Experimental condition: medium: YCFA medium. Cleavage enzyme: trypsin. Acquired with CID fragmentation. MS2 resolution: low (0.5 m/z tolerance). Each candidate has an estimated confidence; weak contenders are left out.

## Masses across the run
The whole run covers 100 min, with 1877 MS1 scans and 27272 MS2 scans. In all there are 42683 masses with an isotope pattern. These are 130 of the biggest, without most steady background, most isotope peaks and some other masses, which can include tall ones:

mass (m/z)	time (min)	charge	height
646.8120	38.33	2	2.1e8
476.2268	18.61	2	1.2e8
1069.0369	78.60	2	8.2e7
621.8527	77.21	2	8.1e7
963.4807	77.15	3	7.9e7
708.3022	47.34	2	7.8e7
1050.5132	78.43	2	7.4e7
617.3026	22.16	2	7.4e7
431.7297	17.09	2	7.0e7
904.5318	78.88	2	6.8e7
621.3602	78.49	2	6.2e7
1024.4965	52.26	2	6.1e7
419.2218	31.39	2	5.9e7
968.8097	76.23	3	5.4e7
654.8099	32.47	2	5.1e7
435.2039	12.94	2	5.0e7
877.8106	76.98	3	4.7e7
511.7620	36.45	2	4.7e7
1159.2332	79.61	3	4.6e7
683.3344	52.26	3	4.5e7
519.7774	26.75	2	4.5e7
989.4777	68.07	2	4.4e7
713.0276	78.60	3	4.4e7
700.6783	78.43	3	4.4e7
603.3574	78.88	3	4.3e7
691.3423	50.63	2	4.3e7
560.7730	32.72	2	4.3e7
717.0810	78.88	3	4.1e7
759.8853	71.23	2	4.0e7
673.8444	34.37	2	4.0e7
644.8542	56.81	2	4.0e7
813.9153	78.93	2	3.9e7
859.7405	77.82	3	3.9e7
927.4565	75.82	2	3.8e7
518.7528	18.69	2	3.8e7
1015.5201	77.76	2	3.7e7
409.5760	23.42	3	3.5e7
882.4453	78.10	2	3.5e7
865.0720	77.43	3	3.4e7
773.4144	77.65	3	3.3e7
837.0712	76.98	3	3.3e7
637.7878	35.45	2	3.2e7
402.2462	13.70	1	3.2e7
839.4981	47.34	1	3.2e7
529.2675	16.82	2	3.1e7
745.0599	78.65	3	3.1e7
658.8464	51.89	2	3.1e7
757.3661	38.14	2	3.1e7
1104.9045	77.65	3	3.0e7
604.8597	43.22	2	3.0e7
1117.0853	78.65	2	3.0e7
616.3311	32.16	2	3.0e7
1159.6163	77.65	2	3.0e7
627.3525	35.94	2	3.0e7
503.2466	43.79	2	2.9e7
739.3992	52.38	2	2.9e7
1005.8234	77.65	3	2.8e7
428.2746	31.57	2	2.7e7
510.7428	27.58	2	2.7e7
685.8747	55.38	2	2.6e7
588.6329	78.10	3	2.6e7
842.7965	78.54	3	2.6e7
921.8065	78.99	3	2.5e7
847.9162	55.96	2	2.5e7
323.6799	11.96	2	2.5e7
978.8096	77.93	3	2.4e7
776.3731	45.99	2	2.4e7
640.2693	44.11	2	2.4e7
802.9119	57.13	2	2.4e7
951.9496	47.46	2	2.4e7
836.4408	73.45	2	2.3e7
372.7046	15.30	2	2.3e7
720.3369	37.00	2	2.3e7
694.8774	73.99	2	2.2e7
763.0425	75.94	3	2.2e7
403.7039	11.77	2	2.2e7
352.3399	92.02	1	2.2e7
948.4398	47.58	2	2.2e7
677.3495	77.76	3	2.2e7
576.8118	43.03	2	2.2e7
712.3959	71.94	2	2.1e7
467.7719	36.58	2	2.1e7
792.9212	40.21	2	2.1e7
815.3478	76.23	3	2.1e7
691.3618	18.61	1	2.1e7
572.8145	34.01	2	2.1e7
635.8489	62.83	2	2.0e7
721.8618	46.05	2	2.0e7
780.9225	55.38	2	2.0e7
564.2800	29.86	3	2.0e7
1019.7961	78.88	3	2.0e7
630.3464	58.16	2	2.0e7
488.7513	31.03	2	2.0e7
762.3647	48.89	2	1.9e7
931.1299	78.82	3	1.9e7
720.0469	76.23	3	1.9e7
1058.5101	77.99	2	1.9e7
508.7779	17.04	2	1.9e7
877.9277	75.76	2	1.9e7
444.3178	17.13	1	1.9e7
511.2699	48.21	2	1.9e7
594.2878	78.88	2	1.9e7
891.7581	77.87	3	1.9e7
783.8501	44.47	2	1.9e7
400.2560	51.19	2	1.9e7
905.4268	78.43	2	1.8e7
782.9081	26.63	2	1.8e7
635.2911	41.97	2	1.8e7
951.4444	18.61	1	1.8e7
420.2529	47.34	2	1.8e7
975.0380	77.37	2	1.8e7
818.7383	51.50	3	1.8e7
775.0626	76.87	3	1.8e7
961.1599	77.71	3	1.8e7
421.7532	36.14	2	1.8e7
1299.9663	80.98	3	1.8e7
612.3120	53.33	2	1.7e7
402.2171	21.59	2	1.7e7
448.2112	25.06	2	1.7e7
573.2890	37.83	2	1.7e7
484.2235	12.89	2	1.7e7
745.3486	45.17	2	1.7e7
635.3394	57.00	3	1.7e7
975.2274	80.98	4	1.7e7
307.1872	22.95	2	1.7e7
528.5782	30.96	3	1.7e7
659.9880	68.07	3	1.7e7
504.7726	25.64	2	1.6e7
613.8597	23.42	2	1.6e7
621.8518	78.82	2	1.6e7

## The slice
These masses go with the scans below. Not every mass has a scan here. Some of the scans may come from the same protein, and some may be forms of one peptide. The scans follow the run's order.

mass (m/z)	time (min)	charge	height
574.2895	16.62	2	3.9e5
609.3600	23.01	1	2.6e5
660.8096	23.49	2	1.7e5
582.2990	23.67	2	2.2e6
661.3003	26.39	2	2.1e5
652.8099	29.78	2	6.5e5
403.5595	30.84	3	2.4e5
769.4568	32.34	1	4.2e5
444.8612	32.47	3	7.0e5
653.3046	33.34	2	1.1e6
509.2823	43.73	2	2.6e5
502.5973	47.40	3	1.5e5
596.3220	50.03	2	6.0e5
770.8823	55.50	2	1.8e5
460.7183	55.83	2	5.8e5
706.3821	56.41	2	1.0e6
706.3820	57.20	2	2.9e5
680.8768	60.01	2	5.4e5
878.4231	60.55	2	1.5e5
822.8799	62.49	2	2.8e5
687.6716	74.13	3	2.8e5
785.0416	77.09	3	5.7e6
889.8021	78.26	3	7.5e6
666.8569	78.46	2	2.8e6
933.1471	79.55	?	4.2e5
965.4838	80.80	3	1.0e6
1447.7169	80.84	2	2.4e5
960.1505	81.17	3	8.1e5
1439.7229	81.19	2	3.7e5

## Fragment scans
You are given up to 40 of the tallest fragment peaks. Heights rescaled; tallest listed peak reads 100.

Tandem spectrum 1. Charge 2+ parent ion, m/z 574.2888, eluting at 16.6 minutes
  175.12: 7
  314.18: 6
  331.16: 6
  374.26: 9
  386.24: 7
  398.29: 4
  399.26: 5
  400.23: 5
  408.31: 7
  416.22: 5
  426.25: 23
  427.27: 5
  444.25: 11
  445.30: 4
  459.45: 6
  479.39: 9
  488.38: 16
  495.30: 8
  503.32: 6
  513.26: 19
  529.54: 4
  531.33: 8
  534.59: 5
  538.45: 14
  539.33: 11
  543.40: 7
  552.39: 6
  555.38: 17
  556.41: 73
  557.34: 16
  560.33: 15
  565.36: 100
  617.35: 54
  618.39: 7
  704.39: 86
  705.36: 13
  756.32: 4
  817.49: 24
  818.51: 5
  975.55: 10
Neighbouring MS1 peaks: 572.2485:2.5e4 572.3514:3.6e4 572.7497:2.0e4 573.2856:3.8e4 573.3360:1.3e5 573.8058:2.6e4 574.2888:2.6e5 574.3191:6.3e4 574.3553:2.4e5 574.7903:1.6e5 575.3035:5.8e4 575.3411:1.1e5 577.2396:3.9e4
Annotation: no ion series assigned
Top hit: no reliable match

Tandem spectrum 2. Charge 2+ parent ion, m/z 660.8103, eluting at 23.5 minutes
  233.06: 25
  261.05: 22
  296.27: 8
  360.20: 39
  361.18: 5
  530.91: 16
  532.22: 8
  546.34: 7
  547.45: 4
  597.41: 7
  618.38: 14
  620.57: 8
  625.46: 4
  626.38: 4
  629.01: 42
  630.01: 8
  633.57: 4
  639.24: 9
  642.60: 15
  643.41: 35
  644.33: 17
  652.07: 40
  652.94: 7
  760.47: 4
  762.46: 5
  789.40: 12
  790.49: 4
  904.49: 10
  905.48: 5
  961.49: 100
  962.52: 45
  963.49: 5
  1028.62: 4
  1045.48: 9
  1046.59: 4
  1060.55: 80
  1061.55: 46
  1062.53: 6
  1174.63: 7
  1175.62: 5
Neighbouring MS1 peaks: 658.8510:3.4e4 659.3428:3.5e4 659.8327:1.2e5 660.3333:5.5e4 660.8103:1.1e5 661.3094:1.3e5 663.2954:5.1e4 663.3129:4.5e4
Annotation:
- 233.06: a2
- 261.05: b2
- 360.20: b3
- 361.18: b3+i
- 530.91: y10^2
- 532.22: b5
- 546.34: y5
- 643.41: b6-H2O or y6-NH3
- 652.07: precursor-H2O^2
- 789.40: y7
- 790.49: y7+i
- 904.49: y8
- 905.48: y8+i
- 961.49: y9
- 962.52: y9+i
- 1045.48: b10
- 1046.59: b10+i
- 1060.55: y10
- 1061.55: y10+i
- 1174.63: b11
- 1175.62: b11+i
Top hit: M(ox)IVGDENGNVEK (99%)

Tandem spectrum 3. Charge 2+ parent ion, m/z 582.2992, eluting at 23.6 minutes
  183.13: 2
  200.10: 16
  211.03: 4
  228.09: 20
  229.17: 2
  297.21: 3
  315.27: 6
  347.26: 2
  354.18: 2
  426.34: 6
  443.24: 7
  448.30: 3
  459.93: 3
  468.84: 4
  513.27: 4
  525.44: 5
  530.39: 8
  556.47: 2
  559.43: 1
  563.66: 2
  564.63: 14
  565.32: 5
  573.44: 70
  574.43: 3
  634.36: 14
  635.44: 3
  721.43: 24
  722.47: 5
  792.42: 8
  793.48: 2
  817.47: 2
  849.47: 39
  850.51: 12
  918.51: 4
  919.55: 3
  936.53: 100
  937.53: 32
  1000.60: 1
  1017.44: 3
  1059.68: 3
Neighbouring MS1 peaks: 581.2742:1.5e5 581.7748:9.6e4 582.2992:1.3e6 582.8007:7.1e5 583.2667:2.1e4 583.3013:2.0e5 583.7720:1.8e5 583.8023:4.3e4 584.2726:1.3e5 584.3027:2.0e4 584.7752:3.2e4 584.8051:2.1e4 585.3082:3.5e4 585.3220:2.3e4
Annotation:
- 200.10: a2
- 211.03: b2-NH3
- 228.09: b2
- 297.21: b3-H2O
- 315.27: b3
- 347.26: y3
- 354.18: b4-H2O
- 426.34: b5-NH3
- 443.24: b5
- 448.30: y4
- 459.93: y10-H2O^2
- 468.84: y10^2
- 513.27: b6-NH3
- 525.44: y11^2
- 530.39: b6
- 573.44: precursor-H2O^2
- 634.36: y6
- 635.44: y6+i
- 721.43: y7
- 722.47: y7+i
- 792.42: y8
- 793.48: y8+i
- 817.47: b9
- 849.47: y9
- 850.51: y9+i
- 918.51: y10-H2O
- 936.53: y10
- 937.53: y10+i
- 1017.44: b11
Top hit: NLSGASGETSLK (99%)

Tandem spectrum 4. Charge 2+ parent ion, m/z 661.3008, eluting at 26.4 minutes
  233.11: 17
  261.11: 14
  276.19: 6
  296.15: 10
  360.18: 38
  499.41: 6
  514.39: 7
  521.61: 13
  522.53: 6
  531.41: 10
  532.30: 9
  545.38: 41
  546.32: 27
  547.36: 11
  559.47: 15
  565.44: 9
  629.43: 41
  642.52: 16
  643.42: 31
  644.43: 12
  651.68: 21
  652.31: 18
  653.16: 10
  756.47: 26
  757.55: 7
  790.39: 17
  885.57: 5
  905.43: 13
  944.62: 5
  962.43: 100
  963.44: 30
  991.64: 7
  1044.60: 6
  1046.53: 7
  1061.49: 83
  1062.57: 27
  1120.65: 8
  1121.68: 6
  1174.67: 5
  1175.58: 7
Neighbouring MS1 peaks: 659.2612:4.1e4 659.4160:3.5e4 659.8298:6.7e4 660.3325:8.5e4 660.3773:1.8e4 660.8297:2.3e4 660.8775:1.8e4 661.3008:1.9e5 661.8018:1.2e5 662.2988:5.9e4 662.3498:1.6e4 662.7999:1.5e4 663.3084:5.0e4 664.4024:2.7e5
Compared with scan 2, the neutral mass is about 0.98 Da heavier. Shared peaks include scan 2's b2, b3, b5, y5 and y10^2.
Annotation:
- 233.11: a2
- 261.11: b2
- 276.19: y2
- 360.18: b3
- 514.39: b5-H2O
- 531.41: y10^2
- 532.30: b5
- 546.32: y5
- 547.36: y5+i
- 652.31: precursor-H2O^2
- 790.39: y7
- 905.43: y8
- 962.43: y9
- 963.44: y9+i
- 1044.60: y10-NH3
- 1046.53: b10
- 1061.49: y10
- 1062.57: y10+i
- 1174.67: y11
- 1175.58: b11
Top hit: M(ox)IVGDEN(deam)GNVEK (80%) or M(ox)IVGDENGN(deam)VEK (10%)
Same sequence; the site is what is uncertain.

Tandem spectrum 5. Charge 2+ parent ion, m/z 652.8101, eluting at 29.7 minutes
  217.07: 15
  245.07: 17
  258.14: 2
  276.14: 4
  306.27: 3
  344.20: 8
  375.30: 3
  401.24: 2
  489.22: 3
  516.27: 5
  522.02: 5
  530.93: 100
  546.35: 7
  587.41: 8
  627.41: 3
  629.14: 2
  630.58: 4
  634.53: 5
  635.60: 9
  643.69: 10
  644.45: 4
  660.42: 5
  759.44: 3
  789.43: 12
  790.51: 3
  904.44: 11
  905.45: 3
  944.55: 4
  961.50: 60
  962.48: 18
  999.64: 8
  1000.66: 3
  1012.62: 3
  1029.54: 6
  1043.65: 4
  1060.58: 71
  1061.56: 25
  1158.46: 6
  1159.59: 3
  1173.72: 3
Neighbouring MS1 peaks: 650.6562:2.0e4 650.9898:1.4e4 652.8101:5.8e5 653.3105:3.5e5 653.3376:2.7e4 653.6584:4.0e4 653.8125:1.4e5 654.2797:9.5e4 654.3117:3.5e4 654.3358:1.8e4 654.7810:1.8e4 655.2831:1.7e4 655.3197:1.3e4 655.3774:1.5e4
Compared with scan 2, this peptide measures about 16.00 Da lighter. Shared peaks include that scan's y5, y7, y8, y9, y10 and y10^2. Shifted by that mass: scan 2's b2 to 245.07, b3 to 344.20, b5 to 516.27, b10 to 1029.54, b11 to 1158.46.
Annotation:
- 217.07: a2
- 245.07: b2
- 258.14: y2-H2O
- 276.14: y2
- 344.20: b3
- 375.30: y3
- 401.24: b4
- 489.22: y4
- 516.27: b5
- 530.93: y10^2
- 546.35: y5
- 587.41: y11^2
- 627.41: b6-H2O
- 643.69: precursor-H2O^2
- 660.42: y6
- 759.44: b7
- 789.43: y7
- 790.51: y7+i
- 904.44: y8
- 905.45: y8+i
- 961.50: y9
- 962.48: y9+i
- 1012.62: b10-NH3
- 1029.54: b10
- 1060.58: y10
- 1061.56: y10+i
- 1158.46: b11
- 1159.59: b11+i
- 1173.72: y11
Top hit: MIVGDENGNVEK (99%)

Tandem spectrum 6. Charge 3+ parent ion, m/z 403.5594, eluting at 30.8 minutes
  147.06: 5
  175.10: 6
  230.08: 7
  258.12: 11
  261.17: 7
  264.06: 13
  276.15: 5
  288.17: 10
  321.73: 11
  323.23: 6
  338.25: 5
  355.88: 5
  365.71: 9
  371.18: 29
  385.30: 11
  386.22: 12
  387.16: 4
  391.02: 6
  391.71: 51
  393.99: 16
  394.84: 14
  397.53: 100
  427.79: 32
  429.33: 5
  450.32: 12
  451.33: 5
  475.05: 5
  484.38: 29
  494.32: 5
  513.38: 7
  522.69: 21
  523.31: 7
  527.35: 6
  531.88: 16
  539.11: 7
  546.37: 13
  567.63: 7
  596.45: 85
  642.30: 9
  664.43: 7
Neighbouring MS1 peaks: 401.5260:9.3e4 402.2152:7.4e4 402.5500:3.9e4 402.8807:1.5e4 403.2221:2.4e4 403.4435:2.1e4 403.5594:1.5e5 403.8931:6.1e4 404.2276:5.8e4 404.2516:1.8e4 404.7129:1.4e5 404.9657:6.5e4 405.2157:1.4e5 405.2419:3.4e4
Annotation:
- 147.06: y1
- 258.12: y2-H2O
- 264.06: y4^2
- 276.15: y2
- 321.73: y5^2
- 338.25: b3-NH3
- 371.18: y6^2
- 397.53: precursor-H2O^3
- 427.79: y7^2
- 450.32: b4-H2O
- 484.38: y8^2
- 522.69: b9-H2O^2
- 527.35: y4
- 531.88: b9^2 or y9-H2O^2
- 642.30: y5
- 664.43: b6-H2O
Top hit: QLILVDHNEK (95%)

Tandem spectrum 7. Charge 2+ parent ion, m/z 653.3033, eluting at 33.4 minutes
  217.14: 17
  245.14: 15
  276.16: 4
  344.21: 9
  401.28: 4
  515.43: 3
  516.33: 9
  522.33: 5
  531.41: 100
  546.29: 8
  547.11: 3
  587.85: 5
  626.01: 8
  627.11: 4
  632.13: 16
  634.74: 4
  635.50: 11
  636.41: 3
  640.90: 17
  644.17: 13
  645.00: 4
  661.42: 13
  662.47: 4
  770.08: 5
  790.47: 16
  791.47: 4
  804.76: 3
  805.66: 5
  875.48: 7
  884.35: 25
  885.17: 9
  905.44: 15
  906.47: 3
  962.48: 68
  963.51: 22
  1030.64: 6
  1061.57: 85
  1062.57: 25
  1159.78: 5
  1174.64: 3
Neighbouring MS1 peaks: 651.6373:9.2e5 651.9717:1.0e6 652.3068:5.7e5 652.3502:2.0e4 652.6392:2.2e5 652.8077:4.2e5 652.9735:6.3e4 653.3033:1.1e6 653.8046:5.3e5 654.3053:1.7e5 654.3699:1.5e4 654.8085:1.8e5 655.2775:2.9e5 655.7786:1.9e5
Against scan 5, this peptide measures about 0.99 Da heavier. The peaks in common include that scan's b2, b3, b4, b5, y2, y5, y10^2 and y11^2.
Annotation:
- 217.14: a2
- 245.14: b2
- 276.16: y2
- 344.21: b3
- 401.28: b4
- 516.33: b5
- 522.33: y10-H2O^2
- 531.41: y10^2
- 546.29: y5
- 547.11: y5+i
- 587.85: y11^2
- 661.42: y6
- 662.47: y6+i
- 790.47: y7
- 791.47: y7+i
- 905.44: y8
- 906.47: y8+i
- 962.48: y9
- 963.51: y9+i
- 1030.64: b10
- 1061.57: y10
- 1062.57: y10+i
- 1174.64: y11
Top hit: MIVGDEN(deam)GNVEK (90%) or MIVGDENGN(deam)VEK (5%)
Same sequence; the site is what is uncertain.

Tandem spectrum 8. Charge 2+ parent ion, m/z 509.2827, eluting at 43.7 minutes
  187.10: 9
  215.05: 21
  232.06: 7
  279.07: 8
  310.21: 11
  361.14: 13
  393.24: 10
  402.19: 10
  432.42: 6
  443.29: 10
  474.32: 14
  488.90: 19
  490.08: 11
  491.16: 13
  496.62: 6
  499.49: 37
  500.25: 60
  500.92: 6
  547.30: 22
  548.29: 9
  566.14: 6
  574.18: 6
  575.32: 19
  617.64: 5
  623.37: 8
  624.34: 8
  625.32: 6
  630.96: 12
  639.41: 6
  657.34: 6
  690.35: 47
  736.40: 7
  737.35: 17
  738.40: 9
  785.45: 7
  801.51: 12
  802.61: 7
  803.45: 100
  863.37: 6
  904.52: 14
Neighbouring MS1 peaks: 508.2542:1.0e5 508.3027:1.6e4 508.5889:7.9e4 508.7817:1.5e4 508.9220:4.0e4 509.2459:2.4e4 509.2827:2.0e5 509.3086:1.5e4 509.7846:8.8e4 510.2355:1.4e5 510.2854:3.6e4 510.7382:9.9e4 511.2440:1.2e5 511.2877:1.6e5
Annotation:
- 187.10: a2
- 215.05: b2
- 232.06: y2
- 310.21: b3-H2O
- 361.14: y3
- 393.24: y7-H2O^2
- 402.19: y7^2
- 443.29: b4
- 474.32: y4
- 500.25: precursor-H2O^2
- 575.32: y5
- 639.41: b6-H2O
- 657.34: b6
- 690.35: y6
- 785.45: y7-H2O
- 803.45: y7
- 904.52: y8
Top hit: ITIDTIEGR (99%)

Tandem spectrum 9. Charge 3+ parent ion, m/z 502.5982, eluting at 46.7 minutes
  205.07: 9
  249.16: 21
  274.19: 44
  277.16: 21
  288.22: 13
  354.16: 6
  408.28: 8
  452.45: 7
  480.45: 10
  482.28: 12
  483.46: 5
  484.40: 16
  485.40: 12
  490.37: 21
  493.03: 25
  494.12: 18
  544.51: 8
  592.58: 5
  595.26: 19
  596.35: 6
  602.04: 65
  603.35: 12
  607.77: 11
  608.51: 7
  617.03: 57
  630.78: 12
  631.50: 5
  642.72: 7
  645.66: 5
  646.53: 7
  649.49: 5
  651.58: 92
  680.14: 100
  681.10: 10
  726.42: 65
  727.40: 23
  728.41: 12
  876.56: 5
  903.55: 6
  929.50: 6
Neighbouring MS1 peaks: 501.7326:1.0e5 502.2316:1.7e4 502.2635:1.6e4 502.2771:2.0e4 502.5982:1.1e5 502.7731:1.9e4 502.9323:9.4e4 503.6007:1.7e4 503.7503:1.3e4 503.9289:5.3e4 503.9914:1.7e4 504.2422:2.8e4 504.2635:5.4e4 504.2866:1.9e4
Annotation:
- 205.07: b2
- 274.19: y2
- 452.45: b8^2
- 480.45: y8^2
- 490.37: y4
- 544.51: y9^2
- 602.04: y10^2
- 603.35: y5
- 607.77: b11-H2O^2
- 617.03: b11^2
- 651.58: y11^2
- 680.14: y12^2
- 903.55: b8
Top hit: FGVDKPQMLTDVR (99%)

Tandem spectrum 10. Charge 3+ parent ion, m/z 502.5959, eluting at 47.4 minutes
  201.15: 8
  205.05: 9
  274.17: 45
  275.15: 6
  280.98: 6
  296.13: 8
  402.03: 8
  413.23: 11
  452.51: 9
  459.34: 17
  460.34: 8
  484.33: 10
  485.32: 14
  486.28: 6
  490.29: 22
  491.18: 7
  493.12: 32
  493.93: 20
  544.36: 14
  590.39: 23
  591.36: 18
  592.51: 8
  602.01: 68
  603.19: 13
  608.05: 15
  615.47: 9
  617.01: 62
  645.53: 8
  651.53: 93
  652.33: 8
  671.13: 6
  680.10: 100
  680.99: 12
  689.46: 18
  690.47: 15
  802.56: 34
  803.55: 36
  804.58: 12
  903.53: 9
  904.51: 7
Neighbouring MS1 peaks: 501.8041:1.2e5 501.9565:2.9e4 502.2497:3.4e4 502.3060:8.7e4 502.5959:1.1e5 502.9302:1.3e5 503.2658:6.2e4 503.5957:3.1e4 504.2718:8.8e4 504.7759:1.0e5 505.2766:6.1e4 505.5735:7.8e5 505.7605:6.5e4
The same precursor as scan 9. The peaks in common include scan 9's b8^2, b11^2, y2, y4, y9^2, y10^2, y11^2 and y12^2.
Annotation:
- 205.05: b2
- 274.17: y2
- 452.51: b8^2
- 490.29: y4
- 491.18: y4+i
- 544.36: y9^2
- 602.01: y10^2
- 608.05: b11-H2O^2
- 617.01: b11^2
- 651.53: y11^2
- 680.10: y12^2
- 903.53: b8
Top hit: FGVDKPQMLTDVR (99%)

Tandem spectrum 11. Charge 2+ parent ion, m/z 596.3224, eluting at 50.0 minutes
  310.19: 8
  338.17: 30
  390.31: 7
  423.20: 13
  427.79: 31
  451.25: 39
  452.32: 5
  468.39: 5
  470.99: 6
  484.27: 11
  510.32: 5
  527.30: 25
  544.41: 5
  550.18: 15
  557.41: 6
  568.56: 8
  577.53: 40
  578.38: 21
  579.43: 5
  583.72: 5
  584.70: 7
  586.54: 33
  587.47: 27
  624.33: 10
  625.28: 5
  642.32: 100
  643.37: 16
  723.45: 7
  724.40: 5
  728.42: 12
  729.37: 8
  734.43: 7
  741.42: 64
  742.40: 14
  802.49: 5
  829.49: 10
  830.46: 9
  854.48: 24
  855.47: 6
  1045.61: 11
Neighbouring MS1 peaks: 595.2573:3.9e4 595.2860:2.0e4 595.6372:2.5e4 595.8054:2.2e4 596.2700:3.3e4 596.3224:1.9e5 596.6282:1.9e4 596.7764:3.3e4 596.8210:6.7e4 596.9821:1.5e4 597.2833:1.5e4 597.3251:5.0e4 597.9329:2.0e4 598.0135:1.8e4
Against scan 6, this peptide measures about 17.03 Da lighter. The peaks in common include that scan's y4, y5, y7^2 and y8^2.
Annotation:
- 310.19: a3
- 338.17: b3
- 390.31: y3
- 427.79: y7^2
- 451.25: b4
- 452.32: b4+i
- 484.27: y8^2
- 510.32: y4-NH3
- 527.30: y4
- 624.33: y5-H2O
- 642.32: y5
- 643.37: y5+i
- 723.45: y6-H2O
- 741.42: y6
- 742.40: y6+i
- 802.49: b7
- 854.48: y7
- 855.47: y7+i
- 1045.61: b9
Top hit: (pyro)-QLILVDHNEK (99%)

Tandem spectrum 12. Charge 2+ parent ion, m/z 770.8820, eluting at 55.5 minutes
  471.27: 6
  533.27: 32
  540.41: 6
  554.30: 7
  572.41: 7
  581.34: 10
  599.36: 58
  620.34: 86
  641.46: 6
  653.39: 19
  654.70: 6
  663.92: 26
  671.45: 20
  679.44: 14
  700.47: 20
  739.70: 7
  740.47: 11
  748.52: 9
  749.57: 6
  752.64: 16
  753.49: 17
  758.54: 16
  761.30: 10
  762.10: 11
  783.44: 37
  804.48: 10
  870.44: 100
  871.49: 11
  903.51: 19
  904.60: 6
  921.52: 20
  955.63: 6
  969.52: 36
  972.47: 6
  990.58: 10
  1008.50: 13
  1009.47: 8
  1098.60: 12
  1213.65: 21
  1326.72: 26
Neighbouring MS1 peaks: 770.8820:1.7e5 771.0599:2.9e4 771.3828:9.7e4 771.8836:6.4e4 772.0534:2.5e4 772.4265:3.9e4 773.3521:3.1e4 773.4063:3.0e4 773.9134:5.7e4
Annotation:
- 533.27: y5
- 554.30: b5-H2O
- 572.41: b5
- 620.34: y6
- 653.39: b6-H2O
- 663.92: y12^2
- 671.45: b6
- 740.47: b7-H2O
- 758.54: b7
- 762.10: precursor-H2O^2
- 783.44: y7
- 870.44: y8
- 871.49: y8+i
- 903.51: b8-H2O
- 904.60: b8-H2O+i
- 921.52: b8
- 969.52: y9
- 990.58: b9-H2O
- 1008.50: b9
- 1009.47: b9+i
- 1098.60: y10
- 1213.65: y11
- 1326.72: y12
Top hit: TIIDEVSYSPTMGK (99%)

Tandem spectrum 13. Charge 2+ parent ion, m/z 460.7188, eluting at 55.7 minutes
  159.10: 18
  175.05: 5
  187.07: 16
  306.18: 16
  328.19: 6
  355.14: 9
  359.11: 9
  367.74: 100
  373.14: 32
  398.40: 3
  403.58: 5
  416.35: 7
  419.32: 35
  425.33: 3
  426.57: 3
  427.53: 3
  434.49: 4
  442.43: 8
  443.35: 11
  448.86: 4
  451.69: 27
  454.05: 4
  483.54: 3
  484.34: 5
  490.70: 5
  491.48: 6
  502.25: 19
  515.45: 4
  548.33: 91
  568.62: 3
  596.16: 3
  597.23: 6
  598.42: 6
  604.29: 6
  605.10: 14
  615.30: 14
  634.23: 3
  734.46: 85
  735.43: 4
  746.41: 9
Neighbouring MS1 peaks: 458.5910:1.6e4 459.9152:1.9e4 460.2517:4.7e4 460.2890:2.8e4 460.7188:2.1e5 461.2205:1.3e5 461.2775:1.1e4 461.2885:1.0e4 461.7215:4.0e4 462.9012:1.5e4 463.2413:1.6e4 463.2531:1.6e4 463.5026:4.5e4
Annotation:
- 175.05: y1
- 187.07: b2
- 306.18: y2
- 355.14: b3-H2O
- 367.74: y5^2
- 373.14: b3
- 419.32: y3
- 451.69: precursor-H2O^2
- 484.34: b4-H2O
- 502.25: b4
- 548.33: y4
- 597.23: b5-H2O
- 615.30: b5
- 734.46: y5
- 735.43: y5+i
- 746.41: b6
Top hit: DAWEIMR (99%)

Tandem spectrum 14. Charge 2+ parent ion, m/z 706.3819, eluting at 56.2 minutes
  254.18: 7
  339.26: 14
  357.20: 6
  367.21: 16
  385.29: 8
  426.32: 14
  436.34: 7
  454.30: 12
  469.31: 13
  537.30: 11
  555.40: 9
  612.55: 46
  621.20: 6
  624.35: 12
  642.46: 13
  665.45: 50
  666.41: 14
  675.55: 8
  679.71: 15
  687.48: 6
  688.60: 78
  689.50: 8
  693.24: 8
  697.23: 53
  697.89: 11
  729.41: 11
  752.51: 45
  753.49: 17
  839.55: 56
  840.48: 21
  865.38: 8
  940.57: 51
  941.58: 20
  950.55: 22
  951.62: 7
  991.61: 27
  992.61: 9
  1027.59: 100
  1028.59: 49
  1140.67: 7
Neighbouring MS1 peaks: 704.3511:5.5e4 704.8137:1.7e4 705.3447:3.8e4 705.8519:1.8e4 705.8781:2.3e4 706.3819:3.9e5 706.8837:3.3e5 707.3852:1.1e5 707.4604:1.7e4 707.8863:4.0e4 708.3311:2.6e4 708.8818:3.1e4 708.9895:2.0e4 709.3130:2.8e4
Annotation:
- 254.18: b3-H2O
- 357.20: a4
- 367.21: b4-H2O
- 385.29: b4
- 454.30: b5-H2O
- 469.31: y3
- 555.40: b6-H2O
- 612.55: y11-H2O^2
- 642.46: b7-H2O
- 665.45: y5
- 666.41: y5+i
- 697.23: precursor-H2O^2
- 729.41: b8-H2O
- 752.51: y6
- 753.49: y6+i
- 839.55: y7
- 840.48: y7+i
- 940.57: y8
- 941.58: y8+i
- 1027.59: y9
- 1028.59: y9+i
- 1140.67: y10
Top hit: LGTISTSSPVFFR (99%)

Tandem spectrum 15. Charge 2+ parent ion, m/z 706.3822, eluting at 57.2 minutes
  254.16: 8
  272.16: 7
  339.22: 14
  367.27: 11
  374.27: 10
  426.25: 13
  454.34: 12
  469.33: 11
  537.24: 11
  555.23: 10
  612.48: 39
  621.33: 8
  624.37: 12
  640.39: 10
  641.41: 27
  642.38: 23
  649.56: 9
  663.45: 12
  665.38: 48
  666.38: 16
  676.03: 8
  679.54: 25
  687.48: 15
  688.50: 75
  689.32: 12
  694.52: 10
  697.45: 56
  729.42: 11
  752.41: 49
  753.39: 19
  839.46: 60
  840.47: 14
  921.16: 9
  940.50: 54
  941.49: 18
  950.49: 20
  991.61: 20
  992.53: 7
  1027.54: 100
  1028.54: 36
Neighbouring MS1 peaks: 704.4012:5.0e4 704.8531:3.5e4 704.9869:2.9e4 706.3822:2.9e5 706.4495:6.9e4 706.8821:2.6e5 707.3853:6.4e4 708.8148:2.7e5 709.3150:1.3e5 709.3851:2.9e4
The same precursor as scan 14. Shared peaks include scan 14's y3, y5, y6, y7, y8 and y9.
Annotation:
- 254.16: b3-H2O
- 272.16: b3
- 367.27: b4-H2O
- 454.34: b5-H2O
- 469.33: y3
- 555.23: b6-H2O
- 612.48: y11-H2O^2
- 621.33: y11^2
- 665.38: y5
- 666.38: y5+i
- 697.45: precursor-H2O^2
- 729.42: b8-H2O
- 752.41: y6
- 753.39: y6+i
- 839.46: y7
- 840.47: y7+i
- 940.50: y8
- 941.49: y8+i
- 1027.54: y9
- 1028.54: y9+i
Top hit: LGTISTSSPVFFR (99%)

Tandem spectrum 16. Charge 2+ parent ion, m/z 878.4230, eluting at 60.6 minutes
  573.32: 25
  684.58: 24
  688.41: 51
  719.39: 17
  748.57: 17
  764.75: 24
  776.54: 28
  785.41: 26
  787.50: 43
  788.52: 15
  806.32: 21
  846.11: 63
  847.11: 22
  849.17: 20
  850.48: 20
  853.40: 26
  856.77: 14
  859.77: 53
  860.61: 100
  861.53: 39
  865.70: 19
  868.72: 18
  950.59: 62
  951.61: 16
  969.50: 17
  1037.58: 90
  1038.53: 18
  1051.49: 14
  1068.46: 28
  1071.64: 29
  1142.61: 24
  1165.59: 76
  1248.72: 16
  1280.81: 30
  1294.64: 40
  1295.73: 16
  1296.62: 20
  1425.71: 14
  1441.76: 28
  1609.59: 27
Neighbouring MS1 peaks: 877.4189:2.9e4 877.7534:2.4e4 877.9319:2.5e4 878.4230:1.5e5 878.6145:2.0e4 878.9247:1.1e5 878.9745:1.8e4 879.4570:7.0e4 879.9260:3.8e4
Annotation:
- 573.32: y5
- 688.41: y6
- 719.39: b6
- 776.54: y13-H2O^2
- 785.41: y13^2
- 787.50: y7
- 788.52: y7+i
- 806.32: b7
- 950.59: y8
- 951.61: y8+i
- 969.50: b8
- 1037.58: y9
- 1038.53: y9+i
- 1051.49: b9-NH3
- 1068.46: b9
- 1165.59: y10
- 1294.64: y11
- 1295.73: y11+i
- 1296.62: b11
- 1425.71: b12
- 1441.76: y12
Top hit: GEQFEQSYVDLEAIK (99%)

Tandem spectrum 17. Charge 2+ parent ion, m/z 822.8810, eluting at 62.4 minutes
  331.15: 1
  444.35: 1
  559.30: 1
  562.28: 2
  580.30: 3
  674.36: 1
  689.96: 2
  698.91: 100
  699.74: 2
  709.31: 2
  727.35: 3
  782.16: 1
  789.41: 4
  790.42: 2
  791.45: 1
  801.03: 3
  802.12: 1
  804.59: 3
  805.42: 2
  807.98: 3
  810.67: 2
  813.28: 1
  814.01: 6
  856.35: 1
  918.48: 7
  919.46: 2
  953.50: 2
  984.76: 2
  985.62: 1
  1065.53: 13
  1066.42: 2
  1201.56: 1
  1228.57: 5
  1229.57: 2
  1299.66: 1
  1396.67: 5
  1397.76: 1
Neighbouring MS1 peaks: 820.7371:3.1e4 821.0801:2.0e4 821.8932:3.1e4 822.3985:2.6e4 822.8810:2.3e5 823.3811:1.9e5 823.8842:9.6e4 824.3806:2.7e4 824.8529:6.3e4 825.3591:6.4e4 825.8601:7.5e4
Annotation:
- 444.35: y4
- 559.30: y5
- 562.28: b5-H2O
- 580.30: b5
- 674.36: y6
- 689.96: y12-H2O^2
- 698.91: y12^2
- 709.31: b6-H2O
- 727.35: b6
- 789.41: y7
- 790.42: y7+i
- 814.01: precursor-H2O^2
- 918.48: y8
- 919.46: y8+i
- 1065.53: y9
- 1066.42: y9+i
- 1228.57: y10
- 1229.57: y10+i
- 1396.67: y12
- 1397.76: y12+i
Top hit: FTPAYFEDDDLGVR (99%)

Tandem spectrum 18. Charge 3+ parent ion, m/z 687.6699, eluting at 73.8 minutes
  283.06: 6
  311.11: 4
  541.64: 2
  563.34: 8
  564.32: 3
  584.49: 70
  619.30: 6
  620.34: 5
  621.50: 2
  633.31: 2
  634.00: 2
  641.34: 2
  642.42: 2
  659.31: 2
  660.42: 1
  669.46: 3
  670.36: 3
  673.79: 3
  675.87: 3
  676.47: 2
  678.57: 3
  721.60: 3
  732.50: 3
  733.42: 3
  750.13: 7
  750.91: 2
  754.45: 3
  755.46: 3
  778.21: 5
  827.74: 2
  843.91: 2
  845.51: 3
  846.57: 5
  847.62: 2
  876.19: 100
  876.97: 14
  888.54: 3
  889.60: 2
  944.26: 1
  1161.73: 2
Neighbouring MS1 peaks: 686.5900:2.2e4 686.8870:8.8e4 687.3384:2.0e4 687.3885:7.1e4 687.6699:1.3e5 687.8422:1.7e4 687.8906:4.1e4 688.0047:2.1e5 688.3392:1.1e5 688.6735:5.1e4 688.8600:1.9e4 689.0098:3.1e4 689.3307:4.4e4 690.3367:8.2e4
Annotation:
- 283.06: a2
- 311.11: b2
- 563.34: y5
- 564.32: y5+i
- 584.49: y15^3
- 659.31: y6-NH3
- 676.47: y6
- 721.60: y12^2
- 750.13: b12^2
- 876.19: y15^2
Top hit: YFPVLDEDDKYIGMISR (99%)

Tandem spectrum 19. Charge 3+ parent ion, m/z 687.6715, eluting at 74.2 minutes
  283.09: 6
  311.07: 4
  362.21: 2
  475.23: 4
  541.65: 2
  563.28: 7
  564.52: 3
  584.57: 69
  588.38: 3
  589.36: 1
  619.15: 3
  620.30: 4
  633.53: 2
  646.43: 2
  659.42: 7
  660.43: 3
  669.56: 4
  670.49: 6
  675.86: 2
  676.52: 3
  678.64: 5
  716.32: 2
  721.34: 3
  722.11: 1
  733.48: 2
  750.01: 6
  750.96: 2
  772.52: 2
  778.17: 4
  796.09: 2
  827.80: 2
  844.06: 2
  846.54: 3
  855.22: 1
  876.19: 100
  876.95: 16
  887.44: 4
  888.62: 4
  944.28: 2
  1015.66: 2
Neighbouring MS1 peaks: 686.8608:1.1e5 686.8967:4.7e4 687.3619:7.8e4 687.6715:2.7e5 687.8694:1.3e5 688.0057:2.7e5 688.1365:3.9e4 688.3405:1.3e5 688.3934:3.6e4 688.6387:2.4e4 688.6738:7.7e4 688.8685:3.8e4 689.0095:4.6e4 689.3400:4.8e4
Same precursor as scan 18 and at about the same time. Recurring here: scan 18's b2, b12^2, y5, y6, y12^2, y15^2 and y15^3.
Annotation:
- 283.09: a2
- 311.07: b2
- 563.28: y5
- 584.57: y15^3
- 620.30: b5
- 659.42: y6-NH3
- 660.43: y6-NH3+i
- 676.52: y6
- 721.34: y12^2
- 750.01: b12^2
- 876.19: y15^2
Top hit: YFPVLDEDDKYIGMISR (99%)

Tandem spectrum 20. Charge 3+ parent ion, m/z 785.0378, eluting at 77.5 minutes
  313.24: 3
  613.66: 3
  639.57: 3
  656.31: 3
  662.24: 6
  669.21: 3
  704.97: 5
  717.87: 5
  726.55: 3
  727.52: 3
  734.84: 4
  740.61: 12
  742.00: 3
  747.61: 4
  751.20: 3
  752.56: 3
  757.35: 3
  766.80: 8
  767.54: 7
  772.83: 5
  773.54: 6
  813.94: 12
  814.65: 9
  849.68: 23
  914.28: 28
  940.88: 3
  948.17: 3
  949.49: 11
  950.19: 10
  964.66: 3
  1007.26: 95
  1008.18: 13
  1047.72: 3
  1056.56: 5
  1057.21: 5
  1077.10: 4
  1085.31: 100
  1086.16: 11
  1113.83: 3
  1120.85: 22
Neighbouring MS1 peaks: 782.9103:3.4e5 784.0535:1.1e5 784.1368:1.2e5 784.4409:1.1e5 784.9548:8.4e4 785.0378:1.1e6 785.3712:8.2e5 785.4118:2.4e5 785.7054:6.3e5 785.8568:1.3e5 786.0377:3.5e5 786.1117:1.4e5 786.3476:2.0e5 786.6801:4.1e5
Annotation:
- 313.24: a4
- 639.57: y12^2
- 656.31: b7
- 662.24: y7
- 727.52: b8
- 740.61: y14^2
- 813.94: y15^2
- 849.68: y16^2
- 914.28: y17^2
- 949.49: y18^2
- 1007.26: y19^2
- 1056.56: y20^2
- 1085.31: y21^2
- 1120.85: y22^2
Top hit: IAGVDAEAFAMEMFHAGSNLGSK (99%)

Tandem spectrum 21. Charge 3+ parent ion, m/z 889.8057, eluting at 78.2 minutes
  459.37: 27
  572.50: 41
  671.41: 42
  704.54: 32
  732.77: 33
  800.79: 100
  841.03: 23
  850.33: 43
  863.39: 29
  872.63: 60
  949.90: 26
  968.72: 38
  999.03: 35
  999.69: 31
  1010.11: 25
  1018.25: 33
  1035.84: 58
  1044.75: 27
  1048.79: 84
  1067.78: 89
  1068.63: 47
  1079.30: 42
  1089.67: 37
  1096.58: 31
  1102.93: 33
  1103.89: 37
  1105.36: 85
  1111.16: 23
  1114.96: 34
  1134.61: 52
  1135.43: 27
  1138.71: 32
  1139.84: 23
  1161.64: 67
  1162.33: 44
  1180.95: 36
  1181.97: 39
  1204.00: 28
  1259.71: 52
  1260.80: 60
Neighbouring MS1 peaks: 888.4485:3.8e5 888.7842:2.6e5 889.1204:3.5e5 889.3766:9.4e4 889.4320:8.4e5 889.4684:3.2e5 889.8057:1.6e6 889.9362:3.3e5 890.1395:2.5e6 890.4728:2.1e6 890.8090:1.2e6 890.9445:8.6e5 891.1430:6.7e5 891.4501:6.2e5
Annotation:
- 459.37: y4
- 572.50: y5
- 671.41: y6
- 863.39: b17^2
- 949.90: b19^2
- 999.03: b20^2
- 1035.84: y19^2
- 1048.79: b21^2
- 1079.30: y20^2
- 1105.36: b22^2
- 1114.96: y21^2
- 1161.64: b23^2
Top hit: VVVAAASPEVMENIIDSGDVVILGNR (90%)

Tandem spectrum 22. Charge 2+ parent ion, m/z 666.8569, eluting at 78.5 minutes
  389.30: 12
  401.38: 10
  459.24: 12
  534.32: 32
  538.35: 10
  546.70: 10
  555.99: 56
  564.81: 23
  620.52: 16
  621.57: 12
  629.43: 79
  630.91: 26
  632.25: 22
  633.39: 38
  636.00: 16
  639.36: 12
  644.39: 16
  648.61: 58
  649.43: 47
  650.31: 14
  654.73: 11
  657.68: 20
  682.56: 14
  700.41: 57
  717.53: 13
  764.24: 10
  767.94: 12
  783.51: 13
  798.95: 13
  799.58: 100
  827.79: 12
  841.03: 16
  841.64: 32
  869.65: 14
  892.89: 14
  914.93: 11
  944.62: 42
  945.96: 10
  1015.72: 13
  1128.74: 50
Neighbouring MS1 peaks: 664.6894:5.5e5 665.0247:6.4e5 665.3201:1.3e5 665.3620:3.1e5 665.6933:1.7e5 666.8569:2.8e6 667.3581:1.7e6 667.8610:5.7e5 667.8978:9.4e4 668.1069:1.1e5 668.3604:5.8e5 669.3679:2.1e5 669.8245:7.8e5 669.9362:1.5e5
Annotation:
- 389.30: b3
- 401.38: y4-H2O
- 534.32: y5
- 633.39: y6
- 682.56: b6-H2O
- 700.41: b6
- 799.58: b7
- 944.62: y9
- 1015.72: b9
- 1128.74: b10
Top hit: QFLPTIVDTLEG (90%)

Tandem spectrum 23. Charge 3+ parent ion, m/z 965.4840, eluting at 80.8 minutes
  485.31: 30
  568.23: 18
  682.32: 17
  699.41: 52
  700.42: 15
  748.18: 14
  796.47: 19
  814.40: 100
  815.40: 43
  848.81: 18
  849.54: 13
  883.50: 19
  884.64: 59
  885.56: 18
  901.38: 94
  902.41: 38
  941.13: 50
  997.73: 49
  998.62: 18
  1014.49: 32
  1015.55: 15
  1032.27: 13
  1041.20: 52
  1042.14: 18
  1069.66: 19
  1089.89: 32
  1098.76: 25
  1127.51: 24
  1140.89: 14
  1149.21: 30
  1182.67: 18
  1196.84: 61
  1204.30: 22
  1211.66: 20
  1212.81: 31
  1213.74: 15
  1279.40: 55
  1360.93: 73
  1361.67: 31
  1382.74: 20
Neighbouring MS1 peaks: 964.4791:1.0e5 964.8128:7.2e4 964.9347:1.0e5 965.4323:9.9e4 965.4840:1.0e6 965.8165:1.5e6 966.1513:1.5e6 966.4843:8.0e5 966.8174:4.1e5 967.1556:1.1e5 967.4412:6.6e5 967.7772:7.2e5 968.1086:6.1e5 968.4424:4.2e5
Annotation:
- 485.31: y3
- 568.23: b5-H2O
- 699.41: y5 or b6
- 748.18: b14^2
- 796.47: b7-H2O or y6-H2O
- 814.40: y6 or b7
- 848.81: b16^2
- 883.50: a8 or y7-H2O
- 884.64: b17^2
- 901.38: y7
- 902.41: y7+i
- 941.13: b18^2
- 997.73: b19^2
- 1014.49: y8
- 1015.55: y8+i
- 1032.27: b20-H2O^2 or y19-H2O^2
- 1041.20: y19^2 or b20^2
- 1098.76: y20^2 or b21^2
- 1127.51: y9
- 1149.21: b22^2
- 1196.84: b23-H2O^2
- 1211.66: b11
- 1212.81: y22^2
- 1279.40: b24^2
- 1360.93: b25^2
- 1382.74: y12-H2O
Top hit: ENQVDIDPQTAGLLMAAILSDTLM(ox)YR (90%)

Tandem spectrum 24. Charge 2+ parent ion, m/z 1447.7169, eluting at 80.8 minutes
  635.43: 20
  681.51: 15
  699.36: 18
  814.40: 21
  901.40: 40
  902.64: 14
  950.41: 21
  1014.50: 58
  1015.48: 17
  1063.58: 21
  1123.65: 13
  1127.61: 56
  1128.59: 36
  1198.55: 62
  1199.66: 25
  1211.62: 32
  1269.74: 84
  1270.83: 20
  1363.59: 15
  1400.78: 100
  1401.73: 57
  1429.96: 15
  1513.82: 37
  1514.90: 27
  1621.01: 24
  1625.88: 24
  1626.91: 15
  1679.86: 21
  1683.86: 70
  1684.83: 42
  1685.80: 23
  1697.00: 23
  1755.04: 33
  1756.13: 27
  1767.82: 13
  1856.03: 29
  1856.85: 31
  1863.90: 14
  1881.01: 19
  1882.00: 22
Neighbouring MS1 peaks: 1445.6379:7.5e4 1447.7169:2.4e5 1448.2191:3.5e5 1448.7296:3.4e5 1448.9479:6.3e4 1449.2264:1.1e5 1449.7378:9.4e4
Same neutral mass as scan 23, in a different charge state and at about the same time. The peaks in common include scan 23's b11, y7, y8 and y9.
Annotation:
- 699.36: y5 or b6
- 814.40: b7 or y6
- 901.40: y7
- 1014.50: y8
- 1015.48: y8+i
- 1123.65: b10-NH3
- 1127.61: y9
- 1128.59: y9+i
- 1198.55: y10
- 1199.66: y10+i
- 1211.62: b11
- 1269.74: y11
- 1270.83: y11+i
- 1363.59: b13-H2O
- 1400.78: y12
- 1401.73: y12+i
- 1513.82: y13
- 1514.90: y13+i
- 1625.88: b15
- 1626.91: y14
- 1679.86: b16-NH3
- 1683.86: y15
- 1684.83: y15+i
- 1697.00: b16
- 1755.04: y16
- 1756.13: y16+i
- 1767.82: b17
- 1856.03: y17
- 1856.85: y17+i
- 1863.90: b18-NH3
- 1881.01: b18
- 1882.00: b18+i
Top hit: ENQVDIDPQTAGLLMAAILSDTLM(ox)YR (99%)

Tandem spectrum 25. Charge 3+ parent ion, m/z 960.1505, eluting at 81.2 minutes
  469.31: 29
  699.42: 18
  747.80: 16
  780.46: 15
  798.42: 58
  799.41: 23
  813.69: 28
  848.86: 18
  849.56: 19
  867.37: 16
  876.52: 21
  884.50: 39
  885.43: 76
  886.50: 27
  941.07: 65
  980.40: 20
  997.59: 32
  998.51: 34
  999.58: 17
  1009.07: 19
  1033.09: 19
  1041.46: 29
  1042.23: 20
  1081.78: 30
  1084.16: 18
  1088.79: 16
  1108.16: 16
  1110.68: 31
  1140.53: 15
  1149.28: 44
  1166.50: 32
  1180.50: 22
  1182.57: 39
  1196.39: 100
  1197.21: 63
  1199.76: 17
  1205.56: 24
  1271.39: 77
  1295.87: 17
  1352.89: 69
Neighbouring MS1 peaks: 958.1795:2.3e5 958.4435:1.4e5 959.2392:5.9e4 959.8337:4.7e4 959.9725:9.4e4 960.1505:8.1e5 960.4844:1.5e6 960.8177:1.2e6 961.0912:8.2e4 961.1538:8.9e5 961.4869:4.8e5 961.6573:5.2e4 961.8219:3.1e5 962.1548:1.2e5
Relative to scan 24, this peptide measures about 15.99 Da lighter. Shifted by that mass: scan 24's y7 to 885.43, y8 to 998.51, y10 to 1182.57.
Annotation:
- 469.31: y3
- 699.42: b6
- 747.80: b14^2
- 780.46: y6-H2O
- 798.42: y6
- 799.41: y6+i
- 813.69: b15^2
- 848.86: b16^2
- 867.37: y7-H2O
- 884.50: b17^2
- 885.43: y7
- 886.50: y7+i
- 941.07: b18^2
- 997.59: b19^2
- 998.51: y8
- 999.58: y8+i
- 1033.09: y19^2
- 1041.46: b20^2
- 1081.78: y20-H2O^2
- 1140.53: b10
- 1149.28: b22^2
- 1182.57: y10
- 1205.56: b23^2
- 1271.39: b24^2
- 1352.89: b25^2
Top hit: ENQVDIDPQTAGLLMAAILSDTLMYR (90%)

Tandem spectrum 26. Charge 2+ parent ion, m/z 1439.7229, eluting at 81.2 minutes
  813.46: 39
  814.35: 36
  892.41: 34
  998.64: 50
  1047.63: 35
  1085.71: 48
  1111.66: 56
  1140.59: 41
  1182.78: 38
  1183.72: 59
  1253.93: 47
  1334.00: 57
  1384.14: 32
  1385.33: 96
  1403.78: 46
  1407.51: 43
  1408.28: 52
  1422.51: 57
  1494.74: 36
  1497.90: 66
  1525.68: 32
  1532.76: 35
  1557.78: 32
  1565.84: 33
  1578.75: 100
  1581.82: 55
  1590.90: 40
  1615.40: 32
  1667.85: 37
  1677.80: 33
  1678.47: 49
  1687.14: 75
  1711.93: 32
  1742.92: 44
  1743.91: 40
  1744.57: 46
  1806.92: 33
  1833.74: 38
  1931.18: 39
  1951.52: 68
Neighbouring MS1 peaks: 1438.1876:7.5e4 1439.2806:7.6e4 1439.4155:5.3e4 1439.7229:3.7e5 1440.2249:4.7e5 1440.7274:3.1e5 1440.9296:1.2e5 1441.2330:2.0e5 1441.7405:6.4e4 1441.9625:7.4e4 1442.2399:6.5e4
The same neutral mass as scan 25, in a different charge state and at about the same time. Shared peaks include that scan's b10, y8 and y10.
Annotation:
- 998.64: y8
- 1111.66: y9
- 1140.59: b10
- 1182.78: y10
- 1494.74: b14
- 1497.90: y13
- 1667.85: y15
Top hit: ENQVDIDPQTAGLLMAAILSDTLMYR (90%)

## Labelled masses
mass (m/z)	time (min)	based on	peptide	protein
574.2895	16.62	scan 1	unlabelled	-
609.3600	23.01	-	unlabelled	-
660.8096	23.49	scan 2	M(ox)IVGDENGNVEK	inorganic diphosphatase (A0A1M5SRM7)
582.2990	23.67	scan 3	NLSGASGETSLK	inorganic diphosphatase (A0A1M5SRM7)
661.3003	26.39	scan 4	M(ox)IVGDEN(deam)GNVEK (site uncertain)	inorganic diphosphatase (A0A1M5SRM7)
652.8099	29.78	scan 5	MIVGDENGNVEK	inorganic diphosphatase (A0A1M5SRM7)
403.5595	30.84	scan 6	QLILVDHNEK	inorganic diphosphatase (A0A1M5SRM7)
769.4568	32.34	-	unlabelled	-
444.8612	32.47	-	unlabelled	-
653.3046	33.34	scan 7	MIVGDEN(deam)GNVEK (site uncertain)	inorganic diphosphatase (A0A1M5SRM7)
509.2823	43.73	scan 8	ITIDTIEGR	DNA-directed DNA polymerase (A0A1M5Z9G0)
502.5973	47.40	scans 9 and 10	FGVDKPQMLTDVR	inorganic diphosphatase (A0A1M5SRM7)
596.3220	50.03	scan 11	(pyro)-QLILVDHNEK	inorganic diphosphatase (A0A1M5SRM7)
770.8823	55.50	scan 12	TIIDEVSYSPTMGK	DNA-directed DNA polymerase (A0A1M5Z9G0)
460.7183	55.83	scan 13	DAWEIMR	inorganic diphosphatase (A0A1M5SRM7)
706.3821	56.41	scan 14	LGTISTSSPVFFR	inorganic diphosphatase (A0A1M5SRM7)
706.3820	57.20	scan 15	LGTISTSSPVFFR	inorganic diphosphatase (A0A1M5SRM7)
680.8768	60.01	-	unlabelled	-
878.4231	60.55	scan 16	GEQFEQSYVDLEAIK	DNA-directed DNA polymerase (A0A1M5Z9G0)
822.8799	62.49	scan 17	FTPAYFEDDDLGVR	Glycosyltransferase, GT2 family (A0A1M5ZW63)
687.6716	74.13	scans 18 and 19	YFPVLDEDDKYIGMISR	inorganic diphosphatase (A0A1M5SRM7)
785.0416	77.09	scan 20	IAGVDAEAFAMEMFHAGSNLGSK	inorganic diphosphatase (A0A1M5SRM7)
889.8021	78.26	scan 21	VVVAAASPEVMENIIDSGDVVILGNR	inorganic diphosphatase (A0A1M5SRM7)
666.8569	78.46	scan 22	QFLPTIVDTLEG	inorganic diphosphatase (A0A1M5SRM7)
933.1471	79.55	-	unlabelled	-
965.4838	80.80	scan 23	ENQVDIDPQTAGLLMAAILSDTLM(ox)YR	inorganic diphosphatase (A0A1M5SRM7)
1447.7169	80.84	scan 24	ENQVDIDPQTAGLLMAAILSDTLM(ox)YR	inorganic diphosphatase (A0A1M5SRM7)
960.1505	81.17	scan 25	ENQVDIDPQTAGLLMAAILSDTLMYR	inorganic diphosphatase (A0A1M5SRM7)
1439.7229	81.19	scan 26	ENQVDIDPQTAGLLMAAILSDTLMYR	inorganic diphosphatase (A0A1M5SRM7)

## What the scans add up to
- Scans 2, 3, 4, 5, 6, 7, 9, 10, 11, 13, 14, 15, 18, 19, 20, 21, 22, 23, 24, 25 and 26: 11 peptides of inorganic diphosphatase (SAMN02745229_00375, A0A1M5SRM7, Butyrivibrio fibrisolvens). These scans cover residues 57-69, 79-97, 152-163, 166-191, 281-297, 307-316, 337-349, 366-391, 409-431 and 536-547 of its 547 residues.
- Scans 8, 12 and 16: 3 peptides of DNA-directed DNA polymerase (SAMN02745229_02097, A0A1M5Z9G0, Butyrivibrio fibrisolvens). These scans cover residues 106-119, 178-186 and 508-522 of its 612 residues.